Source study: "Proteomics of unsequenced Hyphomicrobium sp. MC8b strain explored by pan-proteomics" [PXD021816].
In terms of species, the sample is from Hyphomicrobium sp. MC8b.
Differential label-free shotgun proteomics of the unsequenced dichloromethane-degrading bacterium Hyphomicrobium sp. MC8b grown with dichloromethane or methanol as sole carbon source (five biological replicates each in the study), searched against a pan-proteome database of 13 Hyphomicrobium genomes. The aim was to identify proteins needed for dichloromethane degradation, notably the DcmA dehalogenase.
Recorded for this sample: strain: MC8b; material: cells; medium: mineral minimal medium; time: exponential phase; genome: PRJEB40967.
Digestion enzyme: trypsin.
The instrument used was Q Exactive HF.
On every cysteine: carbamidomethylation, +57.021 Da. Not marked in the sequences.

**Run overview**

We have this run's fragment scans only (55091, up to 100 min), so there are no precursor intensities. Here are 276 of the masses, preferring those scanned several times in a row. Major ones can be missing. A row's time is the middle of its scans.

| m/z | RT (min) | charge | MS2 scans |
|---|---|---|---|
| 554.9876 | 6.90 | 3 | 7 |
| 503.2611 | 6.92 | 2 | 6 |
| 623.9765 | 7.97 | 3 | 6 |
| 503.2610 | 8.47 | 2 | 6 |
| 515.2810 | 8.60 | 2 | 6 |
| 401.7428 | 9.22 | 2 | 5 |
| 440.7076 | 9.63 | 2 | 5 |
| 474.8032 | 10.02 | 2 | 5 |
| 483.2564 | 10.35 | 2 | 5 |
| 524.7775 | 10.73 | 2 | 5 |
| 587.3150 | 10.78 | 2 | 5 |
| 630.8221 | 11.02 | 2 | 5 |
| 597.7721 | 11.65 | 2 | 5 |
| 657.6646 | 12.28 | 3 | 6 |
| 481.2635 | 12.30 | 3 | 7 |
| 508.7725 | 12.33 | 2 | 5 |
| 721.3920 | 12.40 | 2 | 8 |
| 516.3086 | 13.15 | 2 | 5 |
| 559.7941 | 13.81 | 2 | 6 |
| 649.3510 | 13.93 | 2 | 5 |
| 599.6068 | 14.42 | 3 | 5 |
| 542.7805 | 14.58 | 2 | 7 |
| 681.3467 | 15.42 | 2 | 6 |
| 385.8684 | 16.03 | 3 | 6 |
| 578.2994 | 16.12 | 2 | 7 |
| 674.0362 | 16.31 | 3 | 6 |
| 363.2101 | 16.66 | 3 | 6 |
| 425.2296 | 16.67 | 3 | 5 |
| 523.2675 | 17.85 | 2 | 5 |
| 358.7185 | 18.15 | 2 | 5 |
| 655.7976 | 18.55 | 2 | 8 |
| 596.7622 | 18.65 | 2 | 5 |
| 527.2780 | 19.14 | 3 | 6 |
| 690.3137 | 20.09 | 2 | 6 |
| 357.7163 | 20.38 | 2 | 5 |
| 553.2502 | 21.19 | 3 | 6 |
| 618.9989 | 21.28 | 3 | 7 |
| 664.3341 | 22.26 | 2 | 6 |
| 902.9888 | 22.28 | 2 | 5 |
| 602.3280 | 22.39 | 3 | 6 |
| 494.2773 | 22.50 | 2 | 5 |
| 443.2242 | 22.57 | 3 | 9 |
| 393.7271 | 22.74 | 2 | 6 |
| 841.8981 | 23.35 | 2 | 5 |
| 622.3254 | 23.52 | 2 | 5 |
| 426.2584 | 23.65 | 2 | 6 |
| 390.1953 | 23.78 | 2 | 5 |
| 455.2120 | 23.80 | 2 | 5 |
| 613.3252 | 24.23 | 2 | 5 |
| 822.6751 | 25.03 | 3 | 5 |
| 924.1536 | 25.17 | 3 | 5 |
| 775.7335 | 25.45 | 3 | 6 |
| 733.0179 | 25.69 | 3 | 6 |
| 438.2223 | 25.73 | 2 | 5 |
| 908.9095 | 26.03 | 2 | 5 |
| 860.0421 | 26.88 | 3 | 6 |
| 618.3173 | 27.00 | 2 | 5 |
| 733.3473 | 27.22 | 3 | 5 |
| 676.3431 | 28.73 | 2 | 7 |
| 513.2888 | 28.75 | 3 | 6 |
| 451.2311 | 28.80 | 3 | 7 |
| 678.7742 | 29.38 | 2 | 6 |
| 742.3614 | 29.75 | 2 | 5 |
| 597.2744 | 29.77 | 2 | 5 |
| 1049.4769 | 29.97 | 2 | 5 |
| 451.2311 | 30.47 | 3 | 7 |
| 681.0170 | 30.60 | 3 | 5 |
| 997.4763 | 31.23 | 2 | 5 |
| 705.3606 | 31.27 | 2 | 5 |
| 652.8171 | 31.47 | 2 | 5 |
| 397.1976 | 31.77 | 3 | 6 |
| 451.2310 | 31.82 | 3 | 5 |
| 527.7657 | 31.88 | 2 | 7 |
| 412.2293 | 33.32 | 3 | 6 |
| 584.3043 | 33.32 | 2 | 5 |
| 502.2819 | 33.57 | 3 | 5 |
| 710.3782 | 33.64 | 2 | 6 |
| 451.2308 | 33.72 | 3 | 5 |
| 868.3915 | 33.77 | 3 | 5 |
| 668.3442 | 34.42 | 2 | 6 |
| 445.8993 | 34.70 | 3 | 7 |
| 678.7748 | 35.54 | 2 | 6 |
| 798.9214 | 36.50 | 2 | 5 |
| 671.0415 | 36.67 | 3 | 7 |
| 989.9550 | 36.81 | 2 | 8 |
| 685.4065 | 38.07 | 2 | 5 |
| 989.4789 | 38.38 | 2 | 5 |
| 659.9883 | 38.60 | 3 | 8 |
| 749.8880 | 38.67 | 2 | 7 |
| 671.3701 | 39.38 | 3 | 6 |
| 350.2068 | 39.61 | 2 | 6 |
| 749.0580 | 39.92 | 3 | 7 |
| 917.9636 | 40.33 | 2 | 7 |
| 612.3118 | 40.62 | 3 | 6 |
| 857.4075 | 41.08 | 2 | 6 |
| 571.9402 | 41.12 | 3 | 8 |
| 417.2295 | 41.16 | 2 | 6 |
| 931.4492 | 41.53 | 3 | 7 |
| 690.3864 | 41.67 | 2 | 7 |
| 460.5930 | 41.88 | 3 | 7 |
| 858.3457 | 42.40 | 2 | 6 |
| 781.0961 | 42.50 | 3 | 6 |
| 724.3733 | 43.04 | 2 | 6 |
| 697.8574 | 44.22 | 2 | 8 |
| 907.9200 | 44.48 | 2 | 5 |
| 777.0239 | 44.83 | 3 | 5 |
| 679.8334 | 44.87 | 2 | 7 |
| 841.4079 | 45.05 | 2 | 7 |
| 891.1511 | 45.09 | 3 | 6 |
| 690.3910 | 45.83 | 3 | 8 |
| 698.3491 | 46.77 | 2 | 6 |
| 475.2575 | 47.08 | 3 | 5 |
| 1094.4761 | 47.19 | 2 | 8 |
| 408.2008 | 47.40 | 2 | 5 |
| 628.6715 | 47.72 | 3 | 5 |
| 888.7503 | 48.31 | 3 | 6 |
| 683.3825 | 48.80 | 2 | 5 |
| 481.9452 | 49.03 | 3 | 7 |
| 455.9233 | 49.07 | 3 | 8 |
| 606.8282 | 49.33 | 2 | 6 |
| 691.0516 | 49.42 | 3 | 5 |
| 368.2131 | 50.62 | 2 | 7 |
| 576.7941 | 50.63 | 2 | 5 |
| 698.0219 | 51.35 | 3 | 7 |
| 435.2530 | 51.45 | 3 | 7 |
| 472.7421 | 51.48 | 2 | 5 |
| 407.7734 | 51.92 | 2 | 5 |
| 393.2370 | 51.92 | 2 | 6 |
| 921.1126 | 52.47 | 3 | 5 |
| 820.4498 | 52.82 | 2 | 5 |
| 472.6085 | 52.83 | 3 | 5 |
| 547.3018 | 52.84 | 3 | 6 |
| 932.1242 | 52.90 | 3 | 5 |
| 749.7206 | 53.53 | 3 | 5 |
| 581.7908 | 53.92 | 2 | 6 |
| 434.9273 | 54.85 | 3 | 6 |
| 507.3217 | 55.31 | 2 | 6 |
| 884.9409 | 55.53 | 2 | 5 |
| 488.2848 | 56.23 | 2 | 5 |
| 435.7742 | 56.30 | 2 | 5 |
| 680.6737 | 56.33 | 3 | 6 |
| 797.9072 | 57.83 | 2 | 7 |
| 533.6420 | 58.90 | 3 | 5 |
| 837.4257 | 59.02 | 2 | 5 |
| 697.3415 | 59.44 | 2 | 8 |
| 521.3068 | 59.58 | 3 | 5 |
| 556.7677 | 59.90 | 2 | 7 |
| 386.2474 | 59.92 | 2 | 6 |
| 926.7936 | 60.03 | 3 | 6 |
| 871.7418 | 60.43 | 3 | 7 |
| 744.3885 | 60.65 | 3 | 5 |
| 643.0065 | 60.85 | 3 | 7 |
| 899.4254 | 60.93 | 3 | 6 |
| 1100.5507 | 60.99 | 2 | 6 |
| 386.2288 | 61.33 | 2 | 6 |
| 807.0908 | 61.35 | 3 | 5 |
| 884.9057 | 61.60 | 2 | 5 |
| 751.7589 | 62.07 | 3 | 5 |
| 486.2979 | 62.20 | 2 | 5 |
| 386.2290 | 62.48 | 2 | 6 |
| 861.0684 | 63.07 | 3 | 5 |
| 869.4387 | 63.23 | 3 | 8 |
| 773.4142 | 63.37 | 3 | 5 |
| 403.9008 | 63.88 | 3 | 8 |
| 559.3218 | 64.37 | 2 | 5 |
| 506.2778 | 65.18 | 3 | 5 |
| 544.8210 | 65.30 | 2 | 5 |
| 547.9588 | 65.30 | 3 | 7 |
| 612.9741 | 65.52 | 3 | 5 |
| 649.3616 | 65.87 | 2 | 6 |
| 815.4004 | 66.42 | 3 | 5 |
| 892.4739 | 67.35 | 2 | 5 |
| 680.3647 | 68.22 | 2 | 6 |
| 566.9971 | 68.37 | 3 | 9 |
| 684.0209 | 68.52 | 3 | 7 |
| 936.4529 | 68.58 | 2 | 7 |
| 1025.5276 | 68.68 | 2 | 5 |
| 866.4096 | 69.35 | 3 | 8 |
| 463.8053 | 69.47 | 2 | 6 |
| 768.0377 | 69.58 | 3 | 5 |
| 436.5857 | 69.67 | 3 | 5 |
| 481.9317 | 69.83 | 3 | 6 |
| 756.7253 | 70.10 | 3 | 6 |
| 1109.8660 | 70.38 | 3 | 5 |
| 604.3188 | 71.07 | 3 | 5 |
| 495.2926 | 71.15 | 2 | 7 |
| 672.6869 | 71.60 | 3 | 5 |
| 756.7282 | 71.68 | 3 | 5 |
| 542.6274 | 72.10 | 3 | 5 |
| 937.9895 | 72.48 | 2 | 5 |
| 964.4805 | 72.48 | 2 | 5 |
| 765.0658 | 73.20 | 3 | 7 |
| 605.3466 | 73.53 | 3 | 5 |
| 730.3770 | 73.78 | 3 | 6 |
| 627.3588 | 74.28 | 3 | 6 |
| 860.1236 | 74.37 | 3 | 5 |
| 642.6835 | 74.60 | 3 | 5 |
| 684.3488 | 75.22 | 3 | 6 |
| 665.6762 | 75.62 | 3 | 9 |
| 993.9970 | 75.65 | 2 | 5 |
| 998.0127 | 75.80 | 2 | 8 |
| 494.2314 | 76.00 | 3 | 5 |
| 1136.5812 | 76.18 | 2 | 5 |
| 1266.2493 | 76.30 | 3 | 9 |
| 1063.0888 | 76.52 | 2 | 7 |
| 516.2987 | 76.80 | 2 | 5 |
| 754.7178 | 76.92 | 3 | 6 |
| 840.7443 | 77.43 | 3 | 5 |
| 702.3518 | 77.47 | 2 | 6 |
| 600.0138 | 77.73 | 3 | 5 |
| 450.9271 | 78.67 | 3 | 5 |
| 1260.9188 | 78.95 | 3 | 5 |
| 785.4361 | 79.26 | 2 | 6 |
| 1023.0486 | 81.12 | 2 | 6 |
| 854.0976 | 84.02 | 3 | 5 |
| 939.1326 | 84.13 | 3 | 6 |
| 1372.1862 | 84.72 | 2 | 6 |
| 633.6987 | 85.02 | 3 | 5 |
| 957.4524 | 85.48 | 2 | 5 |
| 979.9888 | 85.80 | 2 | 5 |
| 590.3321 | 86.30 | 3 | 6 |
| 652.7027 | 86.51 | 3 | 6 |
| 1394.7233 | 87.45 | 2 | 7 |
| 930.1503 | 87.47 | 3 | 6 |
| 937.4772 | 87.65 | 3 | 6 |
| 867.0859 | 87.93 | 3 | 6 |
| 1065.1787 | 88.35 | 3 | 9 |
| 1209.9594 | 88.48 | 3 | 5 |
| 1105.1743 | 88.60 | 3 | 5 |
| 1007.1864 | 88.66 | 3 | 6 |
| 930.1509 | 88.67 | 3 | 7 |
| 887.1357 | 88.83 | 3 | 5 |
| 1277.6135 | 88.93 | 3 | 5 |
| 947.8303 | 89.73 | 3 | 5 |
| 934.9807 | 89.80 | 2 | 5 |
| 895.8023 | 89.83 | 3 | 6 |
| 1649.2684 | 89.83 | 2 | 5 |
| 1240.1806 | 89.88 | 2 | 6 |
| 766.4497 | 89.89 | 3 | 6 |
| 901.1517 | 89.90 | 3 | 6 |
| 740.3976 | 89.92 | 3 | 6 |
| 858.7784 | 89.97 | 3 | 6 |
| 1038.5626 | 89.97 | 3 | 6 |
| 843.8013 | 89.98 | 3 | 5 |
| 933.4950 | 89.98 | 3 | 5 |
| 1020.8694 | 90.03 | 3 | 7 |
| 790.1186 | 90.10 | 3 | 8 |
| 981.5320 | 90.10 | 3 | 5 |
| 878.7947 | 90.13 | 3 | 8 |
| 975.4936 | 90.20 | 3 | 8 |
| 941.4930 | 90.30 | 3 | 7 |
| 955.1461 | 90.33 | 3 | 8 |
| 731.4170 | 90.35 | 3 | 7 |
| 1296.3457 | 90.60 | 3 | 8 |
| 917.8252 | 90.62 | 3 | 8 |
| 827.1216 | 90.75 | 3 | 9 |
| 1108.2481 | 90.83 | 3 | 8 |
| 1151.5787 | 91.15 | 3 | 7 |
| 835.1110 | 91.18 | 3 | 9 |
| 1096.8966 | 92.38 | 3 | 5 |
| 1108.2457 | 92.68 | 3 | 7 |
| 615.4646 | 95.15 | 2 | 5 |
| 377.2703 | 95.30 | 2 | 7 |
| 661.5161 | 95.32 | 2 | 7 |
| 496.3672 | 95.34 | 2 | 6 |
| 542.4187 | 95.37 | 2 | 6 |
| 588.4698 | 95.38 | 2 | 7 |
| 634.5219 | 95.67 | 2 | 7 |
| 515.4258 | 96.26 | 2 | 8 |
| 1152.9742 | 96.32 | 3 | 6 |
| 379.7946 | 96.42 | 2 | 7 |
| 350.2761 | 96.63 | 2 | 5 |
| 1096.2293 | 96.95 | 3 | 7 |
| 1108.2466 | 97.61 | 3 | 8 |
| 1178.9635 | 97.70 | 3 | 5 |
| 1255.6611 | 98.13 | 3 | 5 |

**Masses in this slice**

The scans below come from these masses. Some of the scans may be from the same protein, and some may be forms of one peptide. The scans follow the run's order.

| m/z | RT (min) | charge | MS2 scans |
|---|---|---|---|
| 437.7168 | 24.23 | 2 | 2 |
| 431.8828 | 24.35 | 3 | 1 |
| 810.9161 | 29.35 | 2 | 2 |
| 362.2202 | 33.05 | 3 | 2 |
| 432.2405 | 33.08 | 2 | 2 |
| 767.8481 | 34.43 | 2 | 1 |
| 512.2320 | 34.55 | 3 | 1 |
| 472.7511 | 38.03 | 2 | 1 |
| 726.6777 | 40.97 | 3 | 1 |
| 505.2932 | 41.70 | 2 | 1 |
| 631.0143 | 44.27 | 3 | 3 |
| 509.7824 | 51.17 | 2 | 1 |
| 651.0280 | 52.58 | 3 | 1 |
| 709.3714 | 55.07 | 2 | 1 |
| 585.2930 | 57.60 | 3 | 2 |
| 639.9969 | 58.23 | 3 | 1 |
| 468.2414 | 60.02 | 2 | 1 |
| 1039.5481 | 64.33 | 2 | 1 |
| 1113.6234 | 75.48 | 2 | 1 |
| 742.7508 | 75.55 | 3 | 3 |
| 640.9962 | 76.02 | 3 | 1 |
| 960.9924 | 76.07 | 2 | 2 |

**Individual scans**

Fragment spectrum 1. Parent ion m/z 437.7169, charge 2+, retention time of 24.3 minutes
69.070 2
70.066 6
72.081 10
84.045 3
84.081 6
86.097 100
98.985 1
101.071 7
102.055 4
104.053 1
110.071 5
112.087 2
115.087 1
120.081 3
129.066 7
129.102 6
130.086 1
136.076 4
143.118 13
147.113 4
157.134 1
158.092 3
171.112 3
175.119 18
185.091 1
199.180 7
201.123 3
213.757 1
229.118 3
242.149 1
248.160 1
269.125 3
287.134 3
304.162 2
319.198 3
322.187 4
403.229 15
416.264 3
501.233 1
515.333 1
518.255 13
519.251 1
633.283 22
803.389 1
Assignment: AVADDEVR, 0.90
Annotated peaks:
| m/z | ion |
|---|---|
| 175.119 | y1 |
| 403.229 | y3 |
| 518.255 | y4 |
| 633.283 | y5 |
| 803.389 | y7 |
| 171.112 | b2 |
| 242.149 | b3 |
| 158.092 | y1-NH3 |
| 501.233 | y4-NH3 |
| 143.118 | a2 |
| 72.081 | Imm-V |
| 84.045 | Imm-E-H2O |
| 102.055 | Imm-E |
| 112.087 | Imm-R-NH3 |

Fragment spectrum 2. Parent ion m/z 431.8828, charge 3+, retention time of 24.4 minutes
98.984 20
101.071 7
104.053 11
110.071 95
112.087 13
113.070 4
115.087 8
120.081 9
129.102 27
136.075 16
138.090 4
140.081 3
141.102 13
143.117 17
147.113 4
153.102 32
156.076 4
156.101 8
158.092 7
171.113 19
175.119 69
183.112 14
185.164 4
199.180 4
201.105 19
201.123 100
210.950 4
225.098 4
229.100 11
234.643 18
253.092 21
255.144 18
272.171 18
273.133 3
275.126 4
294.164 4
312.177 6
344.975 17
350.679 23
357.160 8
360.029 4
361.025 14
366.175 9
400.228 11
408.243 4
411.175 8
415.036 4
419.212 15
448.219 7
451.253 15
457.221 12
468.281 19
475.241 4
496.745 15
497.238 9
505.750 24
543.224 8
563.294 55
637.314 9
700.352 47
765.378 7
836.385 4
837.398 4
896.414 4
Assignment: DLIDHHYQPR, 0.99
Annotated peaks:
| m/z | ion |
|---|---|
| 175.119 | y1 |
| 272.171 | y2 |
| 400.228 | y3 |
| 563.294 | y4 |
| 700.352 | y5 |
| 350.679 | y5(2+) |
| 837.398 | y6 |
| 419.212 | y6(2+) |
| 457.221 | b4 |
| 366.175 | b6(2+) |
| 158.092 | y1-NH3 |
| 255.144 | y2-NH3 |
| 201.123 | a2 |
| 225.098 | internal DH-CO |
| 253.092 | internal DH |
| 275.126 | internal HH |
| 101.071 | Imm-Q |
| 110.071 | Imm-H |
| 112.087 | Imm-R-NH3 |
| 136.075 | Imm-Y |

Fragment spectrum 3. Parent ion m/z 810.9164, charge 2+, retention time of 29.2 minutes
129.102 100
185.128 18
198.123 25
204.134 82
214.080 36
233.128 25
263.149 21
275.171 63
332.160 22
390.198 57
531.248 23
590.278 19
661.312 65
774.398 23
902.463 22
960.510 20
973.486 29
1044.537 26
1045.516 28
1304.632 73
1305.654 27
Assignment: unidentified

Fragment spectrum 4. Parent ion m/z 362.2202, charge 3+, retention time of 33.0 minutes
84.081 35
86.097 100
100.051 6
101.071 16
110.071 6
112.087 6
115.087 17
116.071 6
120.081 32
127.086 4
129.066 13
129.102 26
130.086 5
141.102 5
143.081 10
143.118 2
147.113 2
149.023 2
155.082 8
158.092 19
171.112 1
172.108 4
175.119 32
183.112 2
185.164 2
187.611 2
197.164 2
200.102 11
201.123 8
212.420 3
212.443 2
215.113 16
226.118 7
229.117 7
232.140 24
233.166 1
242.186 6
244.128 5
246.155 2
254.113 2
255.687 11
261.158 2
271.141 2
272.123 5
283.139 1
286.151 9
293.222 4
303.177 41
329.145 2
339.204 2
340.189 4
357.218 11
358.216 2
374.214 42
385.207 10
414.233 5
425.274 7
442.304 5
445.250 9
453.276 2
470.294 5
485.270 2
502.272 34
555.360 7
Assignment: none found

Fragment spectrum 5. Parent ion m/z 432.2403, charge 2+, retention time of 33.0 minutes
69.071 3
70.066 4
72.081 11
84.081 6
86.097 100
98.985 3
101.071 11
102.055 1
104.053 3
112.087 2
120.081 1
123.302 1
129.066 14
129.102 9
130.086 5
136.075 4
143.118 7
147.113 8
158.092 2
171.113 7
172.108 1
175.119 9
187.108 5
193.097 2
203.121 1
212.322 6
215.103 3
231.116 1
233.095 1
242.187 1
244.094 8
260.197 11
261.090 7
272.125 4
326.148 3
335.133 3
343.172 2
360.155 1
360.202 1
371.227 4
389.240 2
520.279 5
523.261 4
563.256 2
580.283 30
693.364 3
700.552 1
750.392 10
Assignment: LGIGYNAR, 0.99
Annotated peaks:
| m/z | ion |
|---|---|
| 175.119 | y1 |
| 360.202 | y3 |
| 523.261 | y4 |
| 580.283 | y5 |
| 693.364 | y6 |
| 750.392 | y7 |
| 171.113 | b2 |
| 158.092 | y1-NH3 |
| 343.172 | y3-NH3 |
| 563.256 | y5-NH3 |
| 143.118 | a2 |
| 335.133 | internal GYN |
| 86.097 | Imm-L/I |
| 112.087 | Imm-R-NH3 |
| 136.075 | Imm-Y |

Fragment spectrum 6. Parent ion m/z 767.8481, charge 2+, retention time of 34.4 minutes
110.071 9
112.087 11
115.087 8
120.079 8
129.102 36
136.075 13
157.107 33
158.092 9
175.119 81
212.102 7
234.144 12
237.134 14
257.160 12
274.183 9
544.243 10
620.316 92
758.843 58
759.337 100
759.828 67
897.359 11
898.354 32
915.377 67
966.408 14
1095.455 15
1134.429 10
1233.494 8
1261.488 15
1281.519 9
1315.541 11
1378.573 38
Assignment: RPWECADMSQVR, 0.99
Annotated peaks:
| m/z | ion |
|---|---|
| 175.119 | y1 |
| 274.183 | y2 |
| 620.316 | y5 |
| 966.408 | y8 |
| 1095.455 | y9 |
| 1281.519 | y10 |
| 1378.573 | y11 |
| 915.377 | b7 |
| 1261.488 | b10 |
| 157.107 | y1-H2O |
| 158.092 | y1-NH3 |
| 257.160 | y2-NH3 |
| 237.134 | b2-NH3 |
| 897.359 | b7-H2O |
| 898.354 | b7-NH3 |
| 758.843 | p-H2O(2+) |
| 759.337 | p-NH3(2+) |
| 112.087 | Imm-R-NH3 |

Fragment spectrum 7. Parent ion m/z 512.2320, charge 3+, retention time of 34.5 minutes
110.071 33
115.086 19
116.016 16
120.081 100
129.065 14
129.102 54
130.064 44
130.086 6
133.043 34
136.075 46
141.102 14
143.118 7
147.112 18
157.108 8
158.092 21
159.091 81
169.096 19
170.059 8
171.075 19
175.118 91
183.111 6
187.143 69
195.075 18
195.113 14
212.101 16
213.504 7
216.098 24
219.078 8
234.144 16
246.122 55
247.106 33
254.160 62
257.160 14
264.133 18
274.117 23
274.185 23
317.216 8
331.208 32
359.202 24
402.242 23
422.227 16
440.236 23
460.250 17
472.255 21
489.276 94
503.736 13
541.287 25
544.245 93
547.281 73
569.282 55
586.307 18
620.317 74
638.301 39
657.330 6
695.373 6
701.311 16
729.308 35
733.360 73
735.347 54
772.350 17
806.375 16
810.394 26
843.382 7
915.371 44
The same neutral mass as scan 6, at another charge and at about the same time. The peaks in common include scan 6's b7, y1, y2 and y5.
Assignment: RPWECADMSQVR, 0.90
Annotated peaks:
| m/z | ion |
|---|---|
| 175.118 | y1 |
| 274.185 | y2 |
| 402.242 | y3 |
| 489.276 | y4 |
| 620.317 | y5 |
| 735.347 | y6 |
| 806.375 | y7 |
| 254.160 | b2 |
| 440.236 | b3 |
| 569.282 | b4 |
| 729.308 | b5 |
| 915.371 | b7 |
| 157.108 | y1-H2O |
| 158.092 | y1-NH3 |
| 257.160 | y2-NH3 |
| 472.255 | y4-NH3 |
| 422.227 | b3-H2O |
| 541.287 | a4 |
| 701.311 | a5 |
| 133.043 | Imm-C(cam) |
| 159.091 | Imm-W |

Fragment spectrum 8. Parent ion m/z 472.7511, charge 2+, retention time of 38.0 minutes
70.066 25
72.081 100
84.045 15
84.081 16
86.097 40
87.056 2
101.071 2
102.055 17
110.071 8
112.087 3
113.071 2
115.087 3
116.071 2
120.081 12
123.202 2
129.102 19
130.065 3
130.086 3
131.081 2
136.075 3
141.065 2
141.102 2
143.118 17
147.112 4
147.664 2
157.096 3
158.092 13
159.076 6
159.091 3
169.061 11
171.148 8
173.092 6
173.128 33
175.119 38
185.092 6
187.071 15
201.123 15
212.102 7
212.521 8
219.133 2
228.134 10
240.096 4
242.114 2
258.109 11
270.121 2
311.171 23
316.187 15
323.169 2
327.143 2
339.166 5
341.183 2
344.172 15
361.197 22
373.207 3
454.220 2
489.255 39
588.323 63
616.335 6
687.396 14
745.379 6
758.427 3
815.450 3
Assignment: EGAVVQWR, 0.99
Annotated peaks:
| m/z | ion |
|---|---|
| 175.119 | y1 |
| 361.197 | y2 |
| 489.255 | y3 |
| 588.323 | y4 |
| 687.396 | y5 |
| 758.427 | y6 |
| 815.450 | y7 |
| 187.071 | b2 |
| 258.109 | b3 |
| 158.092 | y1-NH3 |
| 344.172 | y2-NH3 |
| 169.061 | b2-H2O |
| 240.096 | b3-H2O |
| 339.166 | b4-H2O |
| 102.055 | a1 |
| 159.076 | a2 |
| 228.134 | internal VQ |
| 72.081 | Imm-V |
| 84.045 | Imm-E-H2O |
| 101.071 | Imm-Q |
| 112.087 | Imm-R-NH3 |
| 159.091 | Imm-W |

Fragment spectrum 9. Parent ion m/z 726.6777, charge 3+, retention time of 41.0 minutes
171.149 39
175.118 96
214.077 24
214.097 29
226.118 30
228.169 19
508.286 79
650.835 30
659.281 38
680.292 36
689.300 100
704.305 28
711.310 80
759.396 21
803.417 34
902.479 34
Assignment: unassigned

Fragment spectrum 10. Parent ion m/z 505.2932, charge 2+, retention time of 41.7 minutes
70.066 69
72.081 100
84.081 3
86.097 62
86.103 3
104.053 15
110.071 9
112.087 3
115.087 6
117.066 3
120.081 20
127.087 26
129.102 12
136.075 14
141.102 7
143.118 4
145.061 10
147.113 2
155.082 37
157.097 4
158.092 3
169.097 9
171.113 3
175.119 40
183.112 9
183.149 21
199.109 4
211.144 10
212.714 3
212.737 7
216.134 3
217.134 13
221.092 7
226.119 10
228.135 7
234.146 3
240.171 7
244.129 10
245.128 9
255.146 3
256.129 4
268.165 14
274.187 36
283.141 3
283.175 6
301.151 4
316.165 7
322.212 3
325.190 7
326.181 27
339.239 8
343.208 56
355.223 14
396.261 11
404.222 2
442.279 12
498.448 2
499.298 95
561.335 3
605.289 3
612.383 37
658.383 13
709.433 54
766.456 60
Assignment: SGVGPLGVPAR, 0.99
Annotated peaks:
| m/z | ion |
|---|---|
| 175.119 | y1 |
| 343.208 | y3 |
| 442.279 | y4 |
| 499.298 | y5 |
| 612.383 | y6 |
| 709.433 | y7 |
| 355.223 | y7(2+) |
| 766.456 | y8 |
| 145.061 | b2 |
| 244.129 | b3 |
| 301.151 | b4 |
| 158.092 | y1-NH3 |
| 326.181 | y3-NH3 |
| 226.119 | b3-H2O |
| 283.141 | b4-H2O |
| 117.066 | a2 |
| 216.134 | a3 |
| 127.087 | internal GP-CO |
| 129.102 | internal GV-CO |
| 141.102 | internal PA-CO |
| 143.118 | internal LG-CO |
| 155.082 | internal GP |
| 157.097 | internal GV |
| 169.097 | internal PA |
| 171.113 | internal LG |
| 183.149 | internal PL-CO |
| 211.144 | internal PL |
| 268.165 | internal GPL |
| 70.066 | Imm-P |
| 72.081 | Imm-V |
| 86.097 | Imm-L/I |
| 112.087 | Imm-R-NH3 |

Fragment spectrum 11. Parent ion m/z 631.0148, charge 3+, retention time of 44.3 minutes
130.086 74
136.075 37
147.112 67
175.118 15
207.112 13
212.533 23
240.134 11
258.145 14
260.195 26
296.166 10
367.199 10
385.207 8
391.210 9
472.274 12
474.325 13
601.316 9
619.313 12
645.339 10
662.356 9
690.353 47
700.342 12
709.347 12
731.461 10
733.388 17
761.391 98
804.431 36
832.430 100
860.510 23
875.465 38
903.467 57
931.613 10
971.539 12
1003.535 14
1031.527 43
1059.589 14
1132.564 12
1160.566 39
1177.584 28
Assignment: none found

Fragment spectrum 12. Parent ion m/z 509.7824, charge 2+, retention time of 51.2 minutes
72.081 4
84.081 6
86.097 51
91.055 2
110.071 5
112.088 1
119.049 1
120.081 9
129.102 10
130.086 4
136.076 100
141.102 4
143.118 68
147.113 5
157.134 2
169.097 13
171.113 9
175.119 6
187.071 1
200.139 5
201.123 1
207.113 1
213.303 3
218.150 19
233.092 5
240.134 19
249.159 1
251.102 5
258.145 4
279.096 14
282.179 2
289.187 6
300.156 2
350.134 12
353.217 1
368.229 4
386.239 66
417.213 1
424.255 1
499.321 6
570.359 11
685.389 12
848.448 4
Assignment: GLYDALPAAK, 0.99
Annotated peaks:
| m/z | ion |
|---|---|
| 147.113 | y1 |
| 218.150 | y2 |
| 289.187 | y3 |
| 386.239 | y4 |
| 499.321 | y5 |
| 570.359 | y6 |
| 685.389 | y7 |
| 848.448 | y8 |
| 171.113 | b2 |
| 129.102 | y1-H2O |
| 130.086 | y1-NH3 |
| 200.139 | y2-H2O |
| 201.123 | y2-NH3 |
| 368.229 | y4-H2O |
| 143.118 | a2 |
| 141.102 | internal PA-CO |
| 169.097 | internal PA |
| 187.071 | internal DA |
| 240.134 | internal PAA |
| 251.102 | internal YD-CO |
| 279.096 | internal YD |
| 282.179 | internal ALP |
| 300.156 | internal DAL |
| 350.134 | internal YDA |
| 353.217 | internal ALPA |
| 84.081 | Imm-K-NH3 |
| 86.097 | Imm-L/I |
| 136.076 | Imm-Y |

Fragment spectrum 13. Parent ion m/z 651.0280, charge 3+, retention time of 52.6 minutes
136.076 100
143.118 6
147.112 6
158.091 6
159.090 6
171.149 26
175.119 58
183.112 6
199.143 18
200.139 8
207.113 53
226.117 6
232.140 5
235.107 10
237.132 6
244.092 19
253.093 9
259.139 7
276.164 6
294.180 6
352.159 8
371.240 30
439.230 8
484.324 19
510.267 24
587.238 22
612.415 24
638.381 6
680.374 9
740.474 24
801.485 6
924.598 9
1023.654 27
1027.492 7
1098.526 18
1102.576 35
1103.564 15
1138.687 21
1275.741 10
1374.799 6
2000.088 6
Assignment: AYDQVVHDVAIQKLPVR, 0.99
Annotated peaks:
| m/z | ion |
|---|---|
| 175.119 | y1 |
| 371.240 | y3 |
| 484.324 | y4 |
| 612.415 | y5 |
| 740.474 | y6 |
| 924.598 | y8 |
| 1023.654 | y9 |
| 1138.687 | y10 |
| 1275.741 | y11 |
| 638.381 | y11(2+) |
| 1374.799 | y12 |
| 801.485 | y14(2+) |
| 235.107 | b2 |
| 1027.492 | b9 |
| 1098.526 | b10 |
| 158.091 | y1-NH3 |
| 207.113 | a2 |
| 171.149 | internal VV-CO |
| 199.143 | internal VV |
| 237.132 | internal VH |
| 244.092 | internal DQ |
| 253.093 | internal HD |
| 352.159 | internal VHD |
| 136.076 | Imm-Y |

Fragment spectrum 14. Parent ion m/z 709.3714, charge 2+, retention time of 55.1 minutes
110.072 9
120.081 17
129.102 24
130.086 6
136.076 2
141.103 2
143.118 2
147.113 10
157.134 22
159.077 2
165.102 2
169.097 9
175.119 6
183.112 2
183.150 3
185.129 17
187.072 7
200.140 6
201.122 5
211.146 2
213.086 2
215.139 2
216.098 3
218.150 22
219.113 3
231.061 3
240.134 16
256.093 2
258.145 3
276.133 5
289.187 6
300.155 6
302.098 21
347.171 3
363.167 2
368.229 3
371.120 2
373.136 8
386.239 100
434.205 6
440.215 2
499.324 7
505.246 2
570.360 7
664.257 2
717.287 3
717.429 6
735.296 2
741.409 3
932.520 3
Assignment: IADDASQFAIPAAK, 0.99
Annotated peaks:
| m/z | ion |
|---|---|
| 147.113 | y1 |
| 218.150 | y2 |
| 289.187 | y3 |
| 386.239 | y4 |
| 499.324 | y5 |
| 570.360 | y6 |
| 717.429 | y7 |
| 932.520 | y9 |
| 185.129 | b2 |
| 300.155 | b3 |
| 129.102 | y1-H2O |
| 130.086 | y1-NH3 |
| 200.140 | y2-H2O |
| 201.122 | y2-NH3 |
| 368.229 | y4-H2O |
| 157.134 | a2 |
| 141.103 | internal PA-CO |
| 159.077 | internal AS |
| 169.097 | internal PA |
| 183.150 | internal IP-CO |
| 187.072 | internal AD |
| 211.146 | internal IP |
| 216.098 | internal SQ |
| 219.113 | internal FA |
| 231.061 | internal DD |
| 240.134 | internal PAA |
| 276.133 | internal QF |
| 302.098 | internal ADD |
| 347.171 | internal QFA |
| 363.167 | internal SQF |
| 373.136 | internal ADDA |
| 434.205 | internal ASQF |
| 120.081 | Imm-F |

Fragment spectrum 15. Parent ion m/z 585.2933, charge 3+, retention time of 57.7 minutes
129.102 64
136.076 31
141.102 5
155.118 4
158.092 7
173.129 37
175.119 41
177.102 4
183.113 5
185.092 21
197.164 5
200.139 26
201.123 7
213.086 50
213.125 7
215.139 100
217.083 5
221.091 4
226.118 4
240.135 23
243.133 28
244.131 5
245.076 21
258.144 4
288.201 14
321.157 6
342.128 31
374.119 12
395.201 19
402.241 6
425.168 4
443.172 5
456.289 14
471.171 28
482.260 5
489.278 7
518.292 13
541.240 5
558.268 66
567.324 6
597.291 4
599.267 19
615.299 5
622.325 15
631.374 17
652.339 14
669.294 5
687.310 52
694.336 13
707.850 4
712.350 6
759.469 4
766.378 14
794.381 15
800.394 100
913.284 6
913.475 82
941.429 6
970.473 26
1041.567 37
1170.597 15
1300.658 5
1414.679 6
Assignment: LEPDEEKILEYGYR, 0.99
Annotated peaks:
| m/z | ion |
|---|---|
| 175.119 | y1 |
| 395.201 | y3 |
| 558.268 | y4 |
| 687.310 | y5 |
| 800.394 | y6 |
| 913.475 | y7 |
| 1041.567 | y8 |
| 1170.597 | y9 |
| 1414.679 | y11 |
| 707.850 | y11(2+) |
| 243.133 | b2 |
| 158.092 | y1-NH3 |
| 321.157 | y2-NH3 |
| 541.240 | y4-NH3 |
| 669.294 | y5-H2O |
| 215.139 | a2 |
| 185.092 | internal PD-CO |
| 213.086 | internal PD |
| 217.083 | internal DE-CO |
| 221.091 | internal YG |
| 240.135 | internal EK-H2O |
| 245.076 | internal DE |
| 258.144 | internal EK |
| 342.128 | internal EPD |
| 374.119 | internal DEE |
| 471.171 | internal EPDE |
| 599.267 | internal PDEEK |
| 712.350 | internal PDEEKI |
| 136.076 | Imm-Y |

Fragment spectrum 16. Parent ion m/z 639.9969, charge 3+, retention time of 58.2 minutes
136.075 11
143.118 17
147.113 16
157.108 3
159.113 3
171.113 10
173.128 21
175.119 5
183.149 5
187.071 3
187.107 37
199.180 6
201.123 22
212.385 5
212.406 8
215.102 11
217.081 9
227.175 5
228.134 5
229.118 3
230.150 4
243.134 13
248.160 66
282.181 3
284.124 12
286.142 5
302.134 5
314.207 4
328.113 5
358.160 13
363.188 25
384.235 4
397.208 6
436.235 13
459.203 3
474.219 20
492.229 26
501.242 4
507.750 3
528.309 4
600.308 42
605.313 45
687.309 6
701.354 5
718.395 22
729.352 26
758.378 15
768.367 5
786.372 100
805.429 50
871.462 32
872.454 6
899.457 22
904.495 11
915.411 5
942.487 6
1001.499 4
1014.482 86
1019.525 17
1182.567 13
Assignment: VQRTDEGIDISLLEDSK, 0.95
Annotated peaks:
| m/z | ion |
|---|---|
| 147.113 | y1 |
| 904.495 | y8 |
| 1019.525 | y9 |
| 228.134 | b2 |
| 384.235 | b3 |
| 600.308 | b5 |
| 729.352 | b6 |
| 786.372 | b7 |
| 899.457 | b8 |
| 1014.482 | b9 |
| 507.750 | b9(2+) |
| 768.367 | b7-H2O |
| 701.354 | a6 |
| 758.378 | a7 |
| 871.462 | a8 |
| 314.207 | internal ISL |
| 358.160 | internal LED |
| 501.242 | internal QRTD |

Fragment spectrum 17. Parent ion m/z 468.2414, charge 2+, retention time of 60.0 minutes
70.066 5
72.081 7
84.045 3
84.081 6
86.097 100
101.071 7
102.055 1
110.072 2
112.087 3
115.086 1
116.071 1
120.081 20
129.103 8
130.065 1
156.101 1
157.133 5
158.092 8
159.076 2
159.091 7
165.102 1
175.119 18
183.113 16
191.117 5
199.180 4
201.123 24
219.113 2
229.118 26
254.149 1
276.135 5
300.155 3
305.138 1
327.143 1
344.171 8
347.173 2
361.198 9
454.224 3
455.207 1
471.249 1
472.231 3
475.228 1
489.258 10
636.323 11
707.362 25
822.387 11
Assignment: LDAFQWR, 0.99
Annotated peaks:
| m/z | ion |
|---|---|
| 175.119 | y1 |
| 361.198 | y2 |
| 489.258 | y3 |
| 636.323 | y4 |
| 707.362 | y5 |
| 822.387 | y6 |
| 229.118 | b2 |
| 300.155 | b3 |
| 158.092 | y1-NH3 |
| 344.171 | y2-NH3 |
| 471.249 | y3-H2O |
| 472.231 | y3-NH3 |
| 201.123 | a2 |
| 191.117 | internal AF-CO |
| 219.113 | internal AF |
| 276.135 | internal FQ |
| 347.173 | internal AFQ |
| 84.045 | Imm-Q-NH3 |
| 86.097 | Imm-L/I |
| 101.071 | Imm-Q |
| 112.087 | Imm-R-NH3 |
| 120.081 | Imm-F |
| 159.091 | Imm-W |

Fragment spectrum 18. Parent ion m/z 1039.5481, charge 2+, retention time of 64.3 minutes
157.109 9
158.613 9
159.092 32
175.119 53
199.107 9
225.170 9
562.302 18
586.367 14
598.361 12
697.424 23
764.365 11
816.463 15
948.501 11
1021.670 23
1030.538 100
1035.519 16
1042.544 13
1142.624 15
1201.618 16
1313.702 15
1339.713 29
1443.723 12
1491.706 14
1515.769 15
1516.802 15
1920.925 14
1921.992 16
Assignment: RIYEAMLASPETEQLGLR as its M+1 isotope, 0.90
Annotated peaks:
| m/z | ion |
|---|---|
| 175.119 | y1 |
| 586.367 | y5 |
| 816.463 | y7 |
| 1042.544 | y9 |
| 1313.702 | y12 |
| 1515.769 | y14 |
| 562.302 | b4 |
| 764.365 | b6 |
| 948.501 | b8 |
| 1035.519 | b9 |
| 1491.706 | b13 |
| 157.109 | y1-H2O |
| 1030.538 | p-NH3(2+) |

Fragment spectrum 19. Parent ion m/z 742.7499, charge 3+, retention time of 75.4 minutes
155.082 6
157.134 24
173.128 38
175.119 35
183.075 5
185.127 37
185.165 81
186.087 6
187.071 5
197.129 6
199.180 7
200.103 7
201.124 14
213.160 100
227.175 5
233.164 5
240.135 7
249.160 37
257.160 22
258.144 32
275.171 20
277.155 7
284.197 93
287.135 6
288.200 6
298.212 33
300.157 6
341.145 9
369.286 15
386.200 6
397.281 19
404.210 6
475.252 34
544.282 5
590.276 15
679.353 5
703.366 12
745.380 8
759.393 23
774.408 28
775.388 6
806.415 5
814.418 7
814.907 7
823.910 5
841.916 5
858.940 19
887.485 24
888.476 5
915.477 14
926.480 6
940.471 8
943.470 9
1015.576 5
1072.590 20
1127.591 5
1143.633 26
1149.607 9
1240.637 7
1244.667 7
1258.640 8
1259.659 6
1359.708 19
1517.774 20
Assignment: VLALIAQATGDASKLALDAEQK, 0.99
Annotated peaks:
| m/z | ion |
|---|---|
| 275.171 | y2 |
| 404.210 | y3 |
| 475.252 | y4 |
| 590.276 | y5 |
| 703.366 | y6 |
| 774.408 | y7 |
| 887.485 | y8 |
| 1015.576 | y9 |
| 1517.774 | y15 |
| 759.393 | y15(2+) |
| 858.940 | y17(2+) |
| 915.477 | y18(2+) |
| 213.160 | b2 |
| 284.197 | b3 |
| 397.281 | b4 |
| 257.160 | y2-H2O |
| 258.144 | y2-NH3 |
| 386.200 | y3-H2O |
| 287.135 | y5-NH3(2+) |
| 814.418 | y16-H2O(2+) |
| 814.907 | y16-NH3(2+) |
| 185.165 | a2 |
| 369.286 | a4 |
| 157.134 | internal LA-CO |
| 185.127 | internal LA |
| 187.071 | internal DA |
| 199.180 | internal LI-CO |
| 200.103 | internal AQ |
| 227.175 | internal LI |
| 298.212 | internal LAL |
| 300.157 | internal ALD |

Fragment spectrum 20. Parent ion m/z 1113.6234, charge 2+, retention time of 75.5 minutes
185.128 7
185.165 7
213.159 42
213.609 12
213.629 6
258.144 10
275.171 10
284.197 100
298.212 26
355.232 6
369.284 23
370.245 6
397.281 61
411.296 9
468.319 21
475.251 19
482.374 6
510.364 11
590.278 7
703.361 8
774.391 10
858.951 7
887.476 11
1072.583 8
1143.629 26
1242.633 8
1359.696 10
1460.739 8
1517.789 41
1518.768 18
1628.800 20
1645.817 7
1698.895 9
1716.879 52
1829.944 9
The same neutral mass as scan 19, in a different charge state and at about the same time. Shared peaks include that scan's y2, y4, y5, y6, y7, y8, y15 and y17(2+).
Assignment: VLALIAQATGDASKLALDAEQK, 0.99
Annotated peaks:
| m/z | ion |
|---|---|
| 275.171 | y2 |
| 475.251 | y4 |
| 590.278 | y5 |
| 703.361 | y6 |
| 774.391 | y7 |
| 887.476 | y8 |
| 1517.789 | y15 |
| 1645.817 | y16 |
| 1716.879 | y17 |
| 858.951 | y17(2+) |
| 1829.944 | y18 |
| 213.159 | b2 |
| 284.197 | b3 |
| 397.281 | b4 |
| 510.364 | b5 |
| 258.144 | y2-NH3 |
| 1628.800 | y16-NH3 |
| 1698.895 | y17-H2O |
| 185.165 | a2 |
| 369.284 | a4 |
| 185.128 | internal LA |
| 298.212 | internal LAL |
| 411.296 | internal LALI |

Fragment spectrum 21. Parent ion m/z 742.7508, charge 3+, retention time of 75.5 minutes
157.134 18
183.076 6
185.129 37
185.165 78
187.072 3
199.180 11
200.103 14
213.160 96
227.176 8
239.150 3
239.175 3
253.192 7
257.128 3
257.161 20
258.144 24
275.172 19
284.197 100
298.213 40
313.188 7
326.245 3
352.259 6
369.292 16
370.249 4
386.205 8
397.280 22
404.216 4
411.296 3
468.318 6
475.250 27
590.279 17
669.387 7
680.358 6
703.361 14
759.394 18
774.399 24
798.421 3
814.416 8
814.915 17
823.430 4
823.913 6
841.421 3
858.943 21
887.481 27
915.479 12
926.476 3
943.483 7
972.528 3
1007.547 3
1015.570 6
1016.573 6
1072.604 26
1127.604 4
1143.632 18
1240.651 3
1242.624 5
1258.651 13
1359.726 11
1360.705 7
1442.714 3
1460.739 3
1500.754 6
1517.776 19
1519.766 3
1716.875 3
The same neutral mass as scan 20, in a different charge state and at about the same time. Recurring here: that scan's y4, y5, y6, y7, y8, y15, y17 and y17(2+).
Assignment: VLALIAQATGDASKLALDAEQK, 0.99
Annotated peaks:
| m/z | ion |
|---|---|
| 275.172 | y2 |
| 404.216 | y3 |
| 475.250 | y4 |
| 590.279 | y5 |
| 703.361 | y6 |
| 774.399 | y7 |
| 887.481 | y8 |
| 1015.570 | y9 |
| 1517.776 | y15 |
| 759.394 | y15(2+) |
| 823.430 | y16(2+) |
| 1716.875 | y17 |
| 858.943 | y17(2+) |
| 915.479 | y18(2+) |
| 1007.547 | y20(2+) |
| 213.160 | b2 |
| 284.197 | b3 |
| 397.280 | b4 |
| 257.161 | y2-H2O |
| 258.144 | y2-NH3 |
| 386.205 | y3-H2O |
| 1500.754 | y15-NH3 |
| 814.416 | y16-H2O(2+) |
| 814.915 | y16-NH3(2+) |
| 185.165 | a2 |
| 157.134 | internal LA-CO |
| 185.129 | internal LA |
| 187.072 | internal DA |
| 199.180 | internal LI-CO |
| 200.103 | internal AQ |
| 227.176 | internal LI |
| 298.213 | internal LAL |
| 313.188 | internal IAQ |
| 411.296 | internal LALI |
| 1016.573 | y9+i |

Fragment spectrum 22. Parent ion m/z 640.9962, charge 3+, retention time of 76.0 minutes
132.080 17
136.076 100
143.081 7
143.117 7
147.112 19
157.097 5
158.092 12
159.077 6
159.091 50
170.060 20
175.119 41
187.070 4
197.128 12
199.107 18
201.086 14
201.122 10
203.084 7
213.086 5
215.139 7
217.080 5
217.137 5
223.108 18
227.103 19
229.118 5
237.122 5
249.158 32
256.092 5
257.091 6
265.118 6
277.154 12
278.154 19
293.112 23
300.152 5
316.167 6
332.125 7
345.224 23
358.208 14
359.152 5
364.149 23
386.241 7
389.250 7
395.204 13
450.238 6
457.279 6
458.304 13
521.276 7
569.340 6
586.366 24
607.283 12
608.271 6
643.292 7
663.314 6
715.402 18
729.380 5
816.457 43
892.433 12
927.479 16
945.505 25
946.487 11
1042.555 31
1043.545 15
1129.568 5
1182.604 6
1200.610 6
Assignment: IYEAMLASPETEQLGLR, 0.99
Annotated peaks:
| m/z | ion |
|---|---|
| 175.119 | y1 |
| 345.224 | y3 |
| 458.304 | y4 |
| 586.366 | y5 |
| 715.402 | y6 |
| 358.208 | y6(2+) |
| 816.457 | y7 |
| 945.505 | y8 |
| 1042.555 | y9 |
| 1129.568 | y10 |
| 1200.610 | y11 |
| 277.154 | b2 |
| 608.271 | b5 |
| 158.092 | y1-NH3 |
| 569.340 | y5-NH3 |
| 927.479 | y8-H2O |
| 1182.604 | y11-H2O |
| 249.158 | a2 |
| 159.077 | internal AS |
| 199.107 | internal PE-CO |
| 201.086 | internal EA |
| 203.084 | internal AM |
| 227.103 | internal PE |
| 265.118 | internal YE-CO |
| 293.112 | internal YE |
| 316.167 | internal AML |
| 332.125 | internal EAM |
| 359.152 | internal TEQ |
| 364.149 | internal YEA |
| 136.076 | Imm-Y |

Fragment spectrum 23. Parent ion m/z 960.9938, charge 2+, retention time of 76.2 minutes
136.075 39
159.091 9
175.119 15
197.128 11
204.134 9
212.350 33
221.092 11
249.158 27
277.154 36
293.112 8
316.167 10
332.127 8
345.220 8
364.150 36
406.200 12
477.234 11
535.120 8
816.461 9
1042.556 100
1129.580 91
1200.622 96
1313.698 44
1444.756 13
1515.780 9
The same neutral mass as scan 22, at another charge and at about the same time. Shared peaks include that scan's b2, y1, y3, y7, y9, y10 and y11.
Assignment: IYEAMLASPETEQLGLR, 0.99
Annotated peaks:
| m/z | ion |
|---|---|
| 175.119 | y1 |
| 345.220 | y3 |
| 816.461 | y7 |
| 1042.556 | y9 |
| 1129.580 | y10 |
| 1200.622 | y11 |
| 1313.698 | y12 |
| 1444.756 | y13 |
| 1515.780 | y14 |
| 277.154 | b2 |
| 406.200 | b3 |
| 477.234 | b4 |
| 249.158 | a2 |
| 293.112 | internal YE |
| 316.167 | internal AML |
| 332.127 | internal EAM |
| 364.150 | internal YEA |
| 136.075 | Imm-Y |

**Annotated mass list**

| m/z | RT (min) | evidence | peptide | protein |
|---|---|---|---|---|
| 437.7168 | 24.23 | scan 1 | AVADDEVR | a variant or close relative of Enoyl-CoA hydratase/carnithine racemase (A0A1I7NWI2) |
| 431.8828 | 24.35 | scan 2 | DLIDHHYQPR | Uncharacterized protein (A0A1I7MZF8) |
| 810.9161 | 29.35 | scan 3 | not assigned | - |
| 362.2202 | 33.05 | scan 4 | not assigned | - |
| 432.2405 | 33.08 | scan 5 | LGIGYNAR | Enoyl-CoA hydratase/carnithine racemase (A0A1I7NWI2) |
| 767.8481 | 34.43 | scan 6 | RPWECADMSQVR | chorismate mutase (N0BDX1) |
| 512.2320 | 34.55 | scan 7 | RPWECADMSQVR | chorismate mutase (N0BDX1) |
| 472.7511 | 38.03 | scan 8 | EGAVVQWR | chorismate mutase (N0BDX1) |
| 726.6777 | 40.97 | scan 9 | not assigned | - |
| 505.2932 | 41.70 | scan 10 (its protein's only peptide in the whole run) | SGVGPLGVPAR | NADH:ubiquinone oxidoreductase subunit (A0A1I7NF99) (rests on one peptide) |
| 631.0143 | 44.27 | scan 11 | not assigned | - |
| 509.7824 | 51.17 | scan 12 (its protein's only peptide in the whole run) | GLYDALPAAK | murF (rests on one peptide) |
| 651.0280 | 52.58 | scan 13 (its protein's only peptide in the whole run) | AYDQVVHDVAIQKLPVR | dxs (rests on one peptide) |
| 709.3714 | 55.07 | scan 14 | IADDASQFAIPAAK | Enoyl-CoA hydratase/carnithine racemase (A0A1I7NWI2) |
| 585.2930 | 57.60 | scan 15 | LEPDEEKILEYGYR | Mucoidy inhibitor MuiA family protein (A0A1I7MZW5) |
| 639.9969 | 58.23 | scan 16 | VQRTDEGIDISLLEDSK | - |
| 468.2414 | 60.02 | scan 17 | LDAFQWR | HemY protein (A0A1I7NTW8) |
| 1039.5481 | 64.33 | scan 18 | RIYEAMLASPETEQLGLR as its M+1 isotope | HemY protein (A0A1I7NTW8) |
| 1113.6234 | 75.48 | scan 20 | VLALIAQATGDASKLALDAEQK | Mucoidy inhibitor MuiA family protein (A0A1I7MZW5) |
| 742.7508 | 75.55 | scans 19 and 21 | VLALIAQATGDASKLALDAEQK | Mucoidy inhibitor MuiA family protein (A0A1I7MZW5) |
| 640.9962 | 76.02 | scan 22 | IYEAMLASPETEQLGLR | HemY protein (A0A1I7NTW8) |
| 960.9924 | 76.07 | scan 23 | IYEAMLASPETEQLGLR | HemY protein (A0A1I7NTW8) |

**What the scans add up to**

- Scans 1, 5 and 14: 3 peptides of Enoyl-CoA hydratase/carnithine racemase (SAMN04488557_4050, A0A1I7NWI2, Hyphomicrobium facile) or of its close relatives.
- Scans 6, 7 and 8: 2 peptides of chorismate mutase (HYPDE_35148, N0BDX1, Hyphomicrobium denitrificans). These scans cover residues 5-16 and 49-56 of its 117 residues.
- Scans 15, 19, 20 and 21: 2 peptides of Mucoidy inhibitor MuiA family protein (SAMN04488557_0880, A0A1I7MZW5, Hyphomicrobium facile). These scans cover residues 161-182 and 536-549 of its 562 residues.
- Scans 17, 18, 22 and 23: 3 peptides of HemY protein (SAMN04488557_3499, A0A1I7NTW8, Hyphomicrobium facile). These scans cover residues 139-156 and 416-422 of its 576 residues.